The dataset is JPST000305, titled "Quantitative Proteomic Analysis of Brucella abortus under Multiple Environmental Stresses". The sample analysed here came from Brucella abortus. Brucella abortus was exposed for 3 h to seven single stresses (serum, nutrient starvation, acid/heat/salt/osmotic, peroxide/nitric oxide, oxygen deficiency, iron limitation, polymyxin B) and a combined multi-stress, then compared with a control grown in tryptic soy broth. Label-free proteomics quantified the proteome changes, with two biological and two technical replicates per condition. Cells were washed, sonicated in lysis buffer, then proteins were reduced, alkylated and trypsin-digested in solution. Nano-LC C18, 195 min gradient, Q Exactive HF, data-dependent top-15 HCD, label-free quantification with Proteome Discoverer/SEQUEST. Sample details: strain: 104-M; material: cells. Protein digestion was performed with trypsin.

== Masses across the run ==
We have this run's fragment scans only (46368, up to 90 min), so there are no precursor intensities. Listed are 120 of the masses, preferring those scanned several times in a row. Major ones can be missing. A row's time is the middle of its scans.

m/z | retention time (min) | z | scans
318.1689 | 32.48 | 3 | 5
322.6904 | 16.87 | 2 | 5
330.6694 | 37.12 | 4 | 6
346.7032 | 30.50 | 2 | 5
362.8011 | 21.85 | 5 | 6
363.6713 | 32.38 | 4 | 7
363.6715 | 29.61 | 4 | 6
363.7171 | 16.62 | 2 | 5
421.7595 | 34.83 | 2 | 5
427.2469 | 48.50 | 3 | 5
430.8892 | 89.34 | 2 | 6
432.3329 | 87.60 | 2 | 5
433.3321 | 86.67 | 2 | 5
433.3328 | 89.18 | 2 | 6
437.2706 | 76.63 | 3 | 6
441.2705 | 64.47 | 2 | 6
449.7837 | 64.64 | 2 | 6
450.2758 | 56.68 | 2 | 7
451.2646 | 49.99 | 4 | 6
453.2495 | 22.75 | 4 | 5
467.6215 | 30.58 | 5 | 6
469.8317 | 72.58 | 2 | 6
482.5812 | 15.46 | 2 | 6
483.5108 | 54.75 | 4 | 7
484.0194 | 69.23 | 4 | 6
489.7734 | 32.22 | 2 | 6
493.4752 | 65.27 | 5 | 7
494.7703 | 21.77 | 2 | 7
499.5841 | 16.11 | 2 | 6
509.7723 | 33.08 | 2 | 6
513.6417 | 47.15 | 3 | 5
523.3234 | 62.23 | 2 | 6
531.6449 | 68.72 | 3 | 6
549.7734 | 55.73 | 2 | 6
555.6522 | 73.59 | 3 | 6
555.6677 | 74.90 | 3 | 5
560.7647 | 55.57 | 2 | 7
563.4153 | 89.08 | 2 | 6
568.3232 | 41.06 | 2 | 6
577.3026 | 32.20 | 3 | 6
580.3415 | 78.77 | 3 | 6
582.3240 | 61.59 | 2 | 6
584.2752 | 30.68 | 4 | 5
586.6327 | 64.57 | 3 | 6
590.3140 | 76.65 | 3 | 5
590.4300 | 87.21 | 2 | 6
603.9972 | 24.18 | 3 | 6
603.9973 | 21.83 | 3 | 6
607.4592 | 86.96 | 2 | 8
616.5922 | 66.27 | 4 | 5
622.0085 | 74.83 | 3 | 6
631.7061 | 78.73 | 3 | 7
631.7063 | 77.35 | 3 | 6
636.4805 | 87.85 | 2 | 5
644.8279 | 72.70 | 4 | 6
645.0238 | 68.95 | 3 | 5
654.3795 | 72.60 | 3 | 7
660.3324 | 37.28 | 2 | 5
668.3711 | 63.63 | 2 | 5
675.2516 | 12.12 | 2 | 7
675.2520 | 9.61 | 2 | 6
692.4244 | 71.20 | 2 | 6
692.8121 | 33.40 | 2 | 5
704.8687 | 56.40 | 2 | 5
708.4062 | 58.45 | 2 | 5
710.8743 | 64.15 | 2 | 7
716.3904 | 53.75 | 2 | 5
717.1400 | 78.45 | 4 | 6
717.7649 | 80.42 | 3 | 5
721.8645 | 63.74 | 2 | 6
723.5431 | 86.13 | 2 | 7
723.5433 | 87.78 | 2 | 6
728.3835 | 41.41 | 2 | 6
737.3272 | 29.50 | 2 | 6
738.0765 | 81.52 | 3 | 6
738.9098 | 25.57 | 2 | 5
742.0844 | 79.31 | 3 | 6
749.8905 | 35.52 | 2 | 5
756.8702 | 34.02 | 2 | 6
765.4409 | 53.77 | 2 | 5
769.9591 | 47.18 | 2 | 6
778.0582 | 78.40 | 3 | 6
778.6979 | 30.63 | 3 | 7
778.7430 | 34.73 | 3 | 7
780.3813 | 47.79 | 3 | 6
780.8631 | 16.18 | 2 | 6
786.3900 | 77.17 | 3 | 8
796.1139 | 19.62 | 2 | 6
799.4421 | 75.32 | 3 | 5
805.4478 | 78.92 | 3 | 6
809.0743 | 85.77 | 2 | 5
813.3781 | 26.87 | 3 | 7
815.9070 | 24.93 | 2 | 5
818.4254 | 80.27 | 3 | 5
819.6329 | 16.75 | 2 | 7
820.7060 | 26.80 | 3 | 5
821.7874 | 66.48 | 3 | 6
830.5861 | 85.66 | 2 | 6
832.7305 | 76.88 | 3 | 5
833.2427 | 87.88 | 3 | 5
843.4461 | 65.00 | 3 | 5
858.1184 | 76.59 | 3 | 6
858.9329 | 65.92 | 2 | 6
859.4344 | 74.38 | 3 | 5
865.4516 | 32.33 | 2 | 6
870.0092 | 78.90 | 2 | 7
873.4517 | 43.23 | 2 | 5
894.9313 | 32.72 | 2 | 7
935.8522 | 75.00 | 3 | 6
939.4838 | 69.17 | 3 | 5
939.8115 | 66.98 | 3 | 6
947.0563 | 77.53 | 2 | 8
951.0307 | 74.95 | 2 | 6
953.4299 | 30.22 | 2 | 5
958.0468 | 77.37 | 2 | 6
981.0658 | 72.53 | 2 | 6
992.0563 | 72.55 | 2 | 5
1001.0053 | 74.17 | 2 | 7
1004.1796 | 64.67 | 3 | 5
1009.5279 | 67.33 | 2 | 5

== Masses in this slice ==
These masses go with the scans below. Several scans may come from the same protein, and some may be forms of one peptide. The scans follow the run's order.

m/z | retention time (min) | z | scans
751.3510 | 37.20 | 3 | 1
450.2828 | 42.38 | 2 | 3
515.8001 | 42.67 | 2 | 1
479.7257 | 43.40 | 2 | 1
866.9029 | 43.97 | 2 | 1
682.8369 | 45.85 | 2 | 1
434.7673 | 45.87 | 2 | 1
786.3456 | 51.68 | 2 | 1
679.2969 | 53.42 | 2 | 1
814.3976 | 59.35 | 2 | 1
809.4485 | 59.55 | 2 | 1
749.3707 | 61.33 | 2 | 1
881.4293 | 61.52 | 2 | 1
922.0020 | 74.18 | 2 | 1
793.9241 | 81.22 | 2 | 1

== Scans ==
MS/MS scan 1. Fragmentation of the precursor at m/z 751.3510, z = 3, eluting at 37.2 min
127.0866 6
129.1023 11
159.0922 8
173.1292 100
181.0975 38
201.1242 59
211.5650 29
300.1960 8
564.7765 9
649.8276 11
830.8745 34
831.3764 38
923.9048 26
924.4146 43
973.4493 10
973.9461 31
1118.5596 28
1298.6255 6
Ion assignments: nothing assigned
Rank 1: unknown

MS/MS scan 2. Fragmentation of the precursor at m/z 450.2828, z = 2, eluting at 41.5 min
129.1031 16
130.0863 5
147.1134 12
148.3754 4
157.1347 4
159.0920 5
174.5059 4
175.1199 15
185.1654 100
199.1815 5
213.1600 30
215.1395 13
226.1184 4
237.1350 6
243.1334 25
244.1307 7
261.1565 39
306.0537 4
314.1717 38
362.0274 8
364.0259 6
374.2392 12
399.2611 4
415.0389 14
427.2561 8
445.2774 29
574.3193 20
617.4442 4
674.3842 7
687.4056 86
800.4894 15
Ion assignments: y1 (147.1134); y2 (261.1565); y3 (374.2392); y4 (445.2774); y5 (574.3193); y6 (687.4056); y7 (800.4894); b2 (213.1600); y1-H2O (129.1031); y1-NH3 (130.0863); y2-NH3 (244.1307); a2 (185.1654); LE-CO internal (215.1395); LE internal (243.1334); LEA internal (314.1717); ILEA internal (427.2561)
Rank 1: VILEALNK [0.99]

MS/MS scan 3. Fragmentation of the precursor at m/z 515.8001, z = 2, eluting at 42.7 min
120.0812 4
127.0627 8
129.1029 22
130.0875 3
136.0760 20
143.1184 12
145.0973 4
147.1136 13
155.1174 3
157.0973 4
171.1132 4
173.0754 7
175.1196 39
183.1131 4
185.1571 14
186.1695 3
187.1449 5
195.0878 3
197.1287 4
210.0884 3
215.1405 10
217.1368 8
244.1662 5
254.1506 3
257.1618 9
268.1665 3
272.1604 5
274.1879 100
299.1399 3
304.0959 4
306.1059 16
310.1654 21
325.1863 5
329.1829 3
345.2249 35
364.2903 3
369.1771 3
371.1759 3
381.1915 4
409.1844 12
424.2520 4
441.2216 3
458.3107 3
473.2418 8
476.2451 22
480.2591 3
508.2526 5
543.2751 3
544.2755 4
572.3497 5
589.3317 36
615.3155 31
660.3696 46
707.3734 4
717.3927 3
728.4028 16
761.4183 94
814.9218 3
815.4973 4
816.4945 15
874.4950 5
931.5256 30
Ion assignments: y1 (175.1196); y2 (274.1879); y4 (476.2451); y5 (589.3317); y6 (660.3696); y7 (761.4183); y8 (874.4950); y9 (931.5256); b2 (157.0973); y2-NH3 (257.1618); b5-H2O (424.2520); a2 (129.1029); GI-CO internal (143.1184); GI internal (171.1132); IT-CO internal (187.1449); IT-H2O internal (197.1287); IT internal (215.1405); GIT-H2O internal (254.1506); GIT internal (272.1604)
Rank 1: VGITAISDVR [0.99]
Probable co-eluting peptide: GDMIAAYYK (2+, m/z 516.25): y1 (147.1136); b3 (304.0959); y3 (473.2418); y4 (544.2755); y5 (615.3155); y6 (728.4028)

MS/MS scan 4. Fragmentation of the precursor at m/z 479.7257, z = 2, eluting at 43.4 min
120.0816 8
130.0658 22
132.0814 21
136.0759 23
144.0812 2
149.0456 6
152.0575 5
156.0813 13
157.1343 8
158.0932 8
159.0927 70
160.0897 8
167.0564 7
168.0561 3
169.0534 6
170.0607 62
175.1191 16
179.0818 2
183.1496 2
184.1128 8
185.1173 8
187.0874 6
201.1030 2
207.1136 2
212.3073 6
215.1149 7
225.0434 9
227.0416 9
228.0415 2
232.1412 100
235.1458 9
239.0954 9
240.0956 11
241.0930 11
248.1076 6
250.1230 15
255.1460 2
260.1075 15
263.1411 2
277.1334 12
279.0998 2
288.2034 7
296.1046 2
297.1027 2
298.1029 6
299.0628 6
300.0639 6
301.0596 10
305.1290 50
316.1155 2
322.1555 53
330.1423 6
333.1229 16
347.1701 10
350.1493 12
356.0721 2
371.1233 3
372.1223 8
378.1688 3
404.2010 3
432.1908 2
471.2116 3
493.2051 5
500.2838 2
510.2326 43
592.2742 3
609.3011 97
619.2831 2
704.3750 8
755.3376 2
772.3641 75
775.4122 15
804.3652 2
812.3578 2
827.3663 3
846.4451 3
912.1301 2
Ion assignments: y1 (175.1191); y2 (232.1412); y3 (347.1701); y4 (510.2326); y5 (609.3011); y6 (772.3641); b2 (350.1493); y1-NH3 (158.0932); y2-NH3 (215.1149); y3-NH3 (330.1423); y4-NH3 (493.2051); y5-NH3 (592.2742); y6-NH3 (755.3376); y6-NH3²⁺ (378.1688); a2 (322.1555); p-NH3²⁺ (471.2116); YV-CO internal (235.1458); YV internal (263.1411); YD internal (279.0998); Imm-Y (136.0759); Imm-W (159.0927)
Rank 1: WYVYDGR [0.99]

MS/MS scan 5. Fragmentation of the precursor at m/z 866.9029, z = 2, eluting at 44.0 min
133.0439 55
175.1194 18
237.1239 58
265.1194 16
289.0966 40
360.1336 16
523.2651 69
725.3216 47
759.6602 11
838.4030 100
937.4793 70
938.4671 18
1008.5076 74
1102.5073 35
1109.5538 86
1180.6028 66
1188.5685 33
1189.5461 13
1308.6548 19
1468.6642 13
Ion assignments: y1 (175.1194); y4 (523.2651); y6 (725.3216); y7 (838.4030); y8 (937.4793); y9 (1008.5076); y10 (1109.5538); y11 (1180.6028); y12 (1308.6548); y13 (1468.6642); b2 (265.1194); a2 (237.1239); C[+57.0215]Q internal (289.0966); C[+57.0215]QA internal (360.1336); Imm-C(cam) (133.0439)
Rank 1: TYC[+57.0215]QATAVLSDGQYR [0.99]

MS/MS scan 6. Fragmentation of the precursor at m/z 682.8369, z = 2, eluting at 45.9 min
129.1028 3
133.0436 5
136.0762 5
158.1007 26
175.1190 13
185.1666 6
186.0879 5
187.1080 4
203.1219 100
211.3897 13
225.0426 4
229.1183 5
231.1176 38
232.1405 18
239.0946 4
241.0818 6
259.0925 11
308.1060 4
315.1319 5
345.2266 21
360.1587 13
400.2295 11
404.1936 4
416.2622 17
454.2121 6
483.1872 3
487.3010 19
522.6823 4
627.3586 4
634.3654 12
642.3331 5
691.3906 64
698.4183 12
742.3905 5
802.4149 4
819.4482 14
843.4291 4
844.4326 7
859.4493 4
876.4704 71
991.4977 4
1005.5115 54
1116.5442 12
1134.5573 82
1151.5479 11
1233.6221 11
Ion assignments: y1 (175.1190); y2 (232.1405); y3 (345.2266); y4 (416.2622); y5 (487.3010); y6 (634.3654); y7 (691.3906); y8 (819.4482); y9 (876.4704); y10 (1005.5115); y11 (1134.5573); y12 (1233.6221); b2 (231.1176); b3 (360.1587); y8-NH3 (802.4149); y9-NH3 (859.4493); y11-H2O (1116.5442); a2 (203.1219); GQ internal (186.0879); VE internal (229.1183); EE-H2O internal (241.0818); EE internal (259.0925); EGQ internal (315.1319); QGFA internal (404.1936)
Rank 1: MVEEGQGFAALGR [0.99]

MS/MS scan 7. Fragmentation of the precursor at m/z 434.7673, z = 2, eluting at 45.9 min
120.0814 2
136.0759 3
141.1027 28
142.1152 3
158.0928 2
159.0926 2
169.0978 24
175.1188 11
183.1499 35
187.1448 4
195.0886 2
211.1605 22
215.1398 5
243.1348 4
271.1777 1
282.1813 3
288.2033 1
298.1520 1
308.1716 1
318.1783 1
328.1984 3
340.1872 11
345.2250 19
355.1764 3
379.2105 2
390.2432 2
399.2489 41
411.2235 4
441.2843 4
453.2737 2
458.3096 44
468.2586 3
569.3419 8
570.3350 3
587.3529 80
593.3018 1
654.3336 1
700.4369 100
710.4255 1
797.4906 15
Ion assignments: y1 (175.1188); y2 (288.2033); y3 (345.2250); y4 (458.3096); y5 (587.3529); y6 (700.4369); y7 (797.4906); y7²⁺ (399.2489); b2 (169.0978); b3 (282.1813); b4 (411.2235); y1-NH3 (158.0928); y2-NH3 (271.1777); y3-NH3 (328.1984); y4-NH3 (441.2843); y5-H2O (569.3419); y7-H2O²⁺ (390.2432); a2 (141.1027); LE-CO internal (215.1398); LE internal (243.1348); PLE internal (340.1872); PLEL internal (453.2737)
Rank 1: APLELGLR [0.99]

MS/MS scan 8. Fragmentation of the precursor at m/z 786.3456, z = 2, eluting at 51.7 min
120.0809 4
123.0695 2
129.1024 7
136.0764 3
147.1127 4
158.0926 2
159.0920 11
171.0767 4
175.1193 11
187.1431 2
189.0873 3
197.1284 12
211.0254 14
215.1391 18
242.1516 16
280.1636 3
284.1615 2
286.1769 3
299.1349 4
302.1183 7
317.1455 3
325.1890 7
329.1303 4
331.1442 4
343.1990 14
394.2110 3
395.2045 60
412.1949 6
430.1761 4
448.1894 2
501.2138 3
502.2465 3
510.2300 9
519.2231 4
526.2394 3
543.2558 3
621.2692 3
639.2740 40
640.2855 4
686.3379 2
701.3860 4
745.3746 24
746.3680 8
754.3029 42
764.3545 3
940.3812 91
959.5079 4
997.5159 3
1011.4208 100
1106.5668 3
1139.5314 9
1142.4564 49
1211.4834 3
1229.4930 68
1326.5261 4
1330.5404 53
Ion assignments: y1 (175.1193); y3 (395.2045); y4 (510.2300); y5 (639.2740); y6 (754.3029); y7 (940.3812); y8 (1011.4208); y9 (1142.4564); y10 (1229.4930); y11 (1330.5404); b3 (242.1516); b4 (343.1990); y1-NH3 (158.0926); y5-H2O (621.2692); y10-H2O (1211.4834); b4-H2O (325.1890); b6-H2O (543.2558); TS-H2O internal (171.0767); IT-CO internal (187.1431); TS internal (189.0873); IT-H2O internal (197.1284); IT internal (215.1391); AIT internal (286.1769); Imm-Y (136.0764); Imm-W (159.0920)
Rank 1: GAITSMAWDEDGYR [0.99]

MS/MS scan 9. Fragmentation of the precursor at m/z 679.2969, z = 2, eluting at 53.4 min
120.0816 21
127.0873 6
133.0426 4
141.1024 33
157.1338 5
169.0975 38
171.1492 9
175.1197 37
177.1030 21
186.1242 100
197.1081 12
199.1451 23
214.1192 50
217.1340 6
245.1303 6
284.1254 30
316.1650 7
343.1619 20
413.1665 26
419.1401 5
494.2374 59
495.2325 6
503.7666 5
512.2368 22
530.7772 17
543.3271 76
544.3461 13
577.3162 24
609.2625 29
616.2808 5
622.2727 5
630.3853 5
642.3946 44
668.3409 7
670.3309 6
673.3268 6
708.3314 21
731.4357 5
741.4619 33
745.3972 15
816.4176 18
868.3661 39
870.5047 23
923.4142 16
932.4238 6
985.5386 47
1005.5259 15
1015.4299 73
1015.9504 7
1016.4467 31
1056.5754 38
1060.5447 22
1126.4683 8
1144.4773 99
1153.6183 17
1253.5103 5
Ion assignments: y1 (175.1197); y4 (494.2374); y5 (609.2625); y6 (708.3314); y7 (868.3661); y8 (1015.4299); y9 (1144.4773); y10²⁺ (622.2727); b2 (214.1192); b3 (343.1619); y9-H2O (1126.4683); a2 (186.1242); Imm-F (120.0816); Imm-C(cam) (133.0426)
Rank 1: NVEFC[+57.0215]VDGFDR [0.99]
Probable co-eluting peptide: GFPADEVVPLASR (2+, m/z 679.36): y5 (543.3271); y6 (642.3946); y7 (741.4619); y8 (870.5047); y9 (985.5386); y10 (1056.5754); y11 (1153.6183)

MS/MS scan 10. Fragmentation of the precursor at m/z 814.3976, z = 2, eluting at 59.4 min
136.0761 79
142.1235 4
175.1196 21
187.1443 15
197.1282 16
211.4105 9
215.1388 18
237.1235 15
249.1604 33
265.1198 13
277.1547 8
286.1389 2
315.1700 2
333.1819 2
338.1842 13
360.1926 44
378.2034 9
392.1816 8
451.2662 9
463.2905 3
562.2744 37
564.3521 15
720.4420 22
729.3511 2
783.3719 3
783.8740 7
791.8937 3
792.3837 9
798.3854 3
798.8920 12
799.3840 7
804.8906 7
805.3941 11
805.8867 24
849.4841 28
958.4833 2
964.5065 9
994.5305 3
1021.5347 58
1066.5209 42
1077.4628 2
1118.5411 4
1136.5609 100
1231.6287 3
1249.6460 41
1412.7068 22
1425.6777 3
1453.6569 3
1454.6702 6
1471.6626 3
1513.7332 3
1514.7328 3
Ion assignments: nothing assigned
Rank 1: unassigned
Seems to contain ions of: ITYIDGDEGVLLYR (2+, m/z 813.92): y1 (175.1196); b2 (215.1388); y2 (338.1842); b3 (378.2034); y3 (451.2662); y4 (564.3521); y6 (720.4420); y7 (849.4841); y8 (964.5065); y9 (1021.5347); y10 (1136.5609); y11 (1249.6460); y12 (1412.7068)

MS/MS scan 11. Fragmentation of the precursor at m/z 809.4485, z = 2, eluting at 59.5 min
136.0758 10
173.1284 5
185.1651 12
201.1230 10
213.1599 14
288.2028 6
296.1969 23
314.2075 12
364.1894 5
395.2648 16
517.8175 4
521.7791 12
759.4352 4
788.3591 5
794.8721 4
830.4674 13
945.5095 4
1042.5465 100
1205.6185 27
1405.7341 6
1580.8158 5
Ion assignments: y2 (288.2028); y7 (759.4352); y8 (830.4674); y9 (945.5095); y10 (1042.5465); y10²⁺ (521.7791); y11 (1205.6185); y13 (1405.7341); b2 (213.1599); b3 (314.2075); b3-H2O (296.1969); b4-H2O (395.2648); a2 (185.1651); VT-CO internal (173.1284); VT internal (201.1230); TVY internal (364.1894); Imm-Y (136.0758)
Rank 1: LVTVYPDAAAISEIR [0.99]

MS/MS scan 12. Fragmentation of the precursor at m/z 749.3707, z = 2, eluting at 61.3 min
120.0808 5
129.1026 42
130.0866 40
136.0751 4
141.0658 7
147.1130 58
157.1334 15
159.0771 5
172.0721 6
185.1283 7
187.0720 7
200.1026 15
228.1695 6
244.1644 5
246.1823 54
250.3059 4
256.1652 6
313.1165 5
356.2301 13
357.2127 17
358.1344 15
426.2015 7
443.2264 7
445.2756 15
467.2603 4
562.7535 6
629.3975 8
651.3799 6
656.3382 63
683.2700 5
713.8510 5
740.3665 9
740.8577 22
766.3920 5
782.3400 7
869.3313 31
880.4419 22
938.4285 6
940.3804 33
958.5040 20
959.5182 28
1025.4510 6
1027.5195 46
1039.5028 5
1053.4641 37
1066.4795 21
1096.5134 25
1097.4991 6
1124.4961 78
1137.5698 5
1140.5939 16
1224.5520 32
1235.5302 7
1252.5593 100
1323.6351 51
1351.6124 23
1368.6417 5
Ion assignments: nothing assigned
Rank 1: unassigned

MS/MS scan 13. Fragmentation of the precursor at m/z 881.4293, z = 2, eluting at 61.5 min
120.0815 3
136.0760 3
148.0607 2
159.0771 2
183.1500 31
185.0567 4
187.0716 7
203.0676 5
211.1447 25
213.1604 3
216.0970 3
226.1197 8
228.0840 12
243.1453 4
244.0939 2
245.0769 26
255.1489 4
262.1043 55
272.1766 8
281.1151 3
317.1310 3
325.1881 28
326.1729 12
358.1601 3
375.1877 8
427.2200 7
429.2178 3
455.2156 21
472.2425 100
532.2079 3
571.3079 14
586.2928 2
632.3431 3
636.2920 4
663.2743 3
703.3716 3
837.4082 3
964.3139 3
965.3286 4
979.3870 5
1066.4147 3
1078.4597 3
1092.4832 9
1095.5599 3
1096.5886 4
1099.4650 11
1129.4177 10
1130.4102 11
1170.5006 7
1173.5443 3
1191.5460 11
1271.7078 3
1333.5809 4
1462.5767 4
Ion assignments: y1 (148.0607); y2 (262.1043); y3 (375.1877); y4 (472.2425); y5 (571.3079); b2 (213.1604); b6 (632.3431); b7 (703.3716); b11 (1092.4832); b12 (1191.5460); y2-H2O (244.0939); y2-NH3 (245.0769); y3-NH3 (358.1601); y4-NH3 (455.2156); b12-H2O (1173.5443); PL-CO internal (183.1500); PL internal (211.1447); SQ internal (216.0970); C[+57.0215]GV internal (317.1310); PLN internal (325.1881); Imm-F (120.0815)
Rank 1: LVFGSQAGDC[+57.0215]GVVPLNE [0.99]

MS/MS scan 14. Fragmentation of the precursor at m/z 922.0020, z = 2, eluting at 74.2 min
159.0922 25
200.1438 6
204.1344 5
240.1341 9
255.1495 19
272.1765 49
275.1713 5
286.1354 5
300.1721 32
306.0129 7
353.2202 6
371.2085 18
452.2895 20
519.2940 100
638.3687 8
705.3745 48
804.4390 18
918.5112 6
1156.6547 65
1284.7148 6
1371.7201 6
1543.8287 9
Ion assignments: y2 (204.1344); y3 (275.1713); y5 (519.2940); y6 (705.3745); y7 (804.4390); y11 (1156.6547); y13 (1284.7148); y16 (1543.8287); b2 (300.1721); b3 (371.2085); a2 (272.1765); APA internal (240.1341); PAAI internal (353.2202); PAAIV internal (452.2895); PAAIVW internal (638.3687); Imm-W (159.0922)
Rank 1: WLATSGAPAAIVWPFAGK [0.99]

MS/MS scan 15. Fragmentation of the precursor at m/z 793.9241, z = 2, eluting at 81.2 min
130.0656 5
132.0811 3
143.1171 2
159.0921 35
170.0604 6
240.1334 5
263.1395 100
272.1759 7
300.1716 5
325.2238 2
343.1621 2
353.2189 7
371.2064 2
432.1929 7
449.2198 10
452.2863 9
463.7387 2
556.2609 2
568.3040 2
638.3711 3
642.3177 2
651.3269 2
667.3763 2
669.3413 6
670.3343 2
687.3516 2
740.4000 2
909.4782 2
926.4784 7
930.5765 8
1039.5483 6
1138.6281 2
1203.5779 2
Against scan 14, the neutral mass is about 256.16 Da lighter. Recurring here: scan 14's b2 and b3. Moved by the same mass: scan 14's y5 to 263.1395 (y2 here), y6 to 449.2198 (y3 here).
Ion assignments: y2 (263.1395); y3 (449.2198); b2 (300.1716); b3 (371.2064); b7 (687.3516); b10 (926.4784); b11 (1039.5483); b12 (1138.6281); b7-H2O (669.3413); a2 (272.1759); APA internal (240.1334); PAAI internal (353.2189); PAAIV internal (452.2863); PAAIVW internal (638.3711); Imm-W (159.0921)
Rank 1: WLATSGAPAAIVWPF [0.99]

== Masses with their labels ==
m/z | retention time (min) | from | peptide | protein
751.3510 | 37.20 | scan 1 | unassigned | -
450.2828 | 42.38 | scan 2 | VILEALNK | BruAb2_0801
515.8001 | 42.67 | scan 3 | VGITAISDVR | Cytoplasmic protein (Q57E36)
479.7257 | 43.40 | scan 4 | WYVYDGR | Cytoplasmic protein (Q57E36)
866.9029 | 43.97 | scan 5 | TYC[+57.0215]QATAVLSDGQYR | Cytoplasmic protein (Q57E36)
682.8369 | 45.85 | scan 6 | MVEEGQGFAALGR | Cytoplasmic protein (Q57E36)
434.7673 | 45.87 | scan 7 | APLELGLR | WD-repeat family protein (Q579K1)
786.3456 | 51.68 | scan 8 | GAITSMAWDEDGYR | WD-repeat family protein (Q579K1)
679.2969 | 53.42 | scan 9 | NVEFC[+57.0215]VDGFDR | Cytoplasmic protein (Q57E36)
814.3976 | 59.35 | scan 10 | unassigned | -
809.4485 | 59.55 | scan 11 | LVTVYPDAAAISEIR | BruAb2_0801
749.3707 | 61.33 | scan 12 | unassigned | -
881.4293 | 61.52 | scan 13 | LVFGSQAGDC[+57.0215]GVVPLNE | WD-repeat family protein (Q579K1)
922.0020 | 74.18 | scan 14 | WLATSGAPAAIVWPFAGK | WD-repeat family protein (Q579K1)
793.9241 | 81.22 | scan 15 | WLATSGAPAAIVWPF | WD-repeat family protein (Q579K1)

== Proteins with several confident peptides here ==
- Scans 2 and 11: 2 peptides of Leu/Ile/Val-binding protein homolog 7 (BruAb2_0801, Q577J0). These scans cover residues 323-330 and 382-396 of its 399 residues.
- Scans 3, 4, 5, 6 and 9: 5 peptides of Cytoplasmic protein (BruAb1_0723, Q57E36). These scans cover residues 77-86, 102-116 and 121-151 of its 156 residues.
- Scans 7, 8, 13, 14 and 15: 5 peptides of WD-repeat family protein (BruAb2_0246, Q579K1). These scans cover residues 218-235, 242-249 and 294-324 of its 324 residues.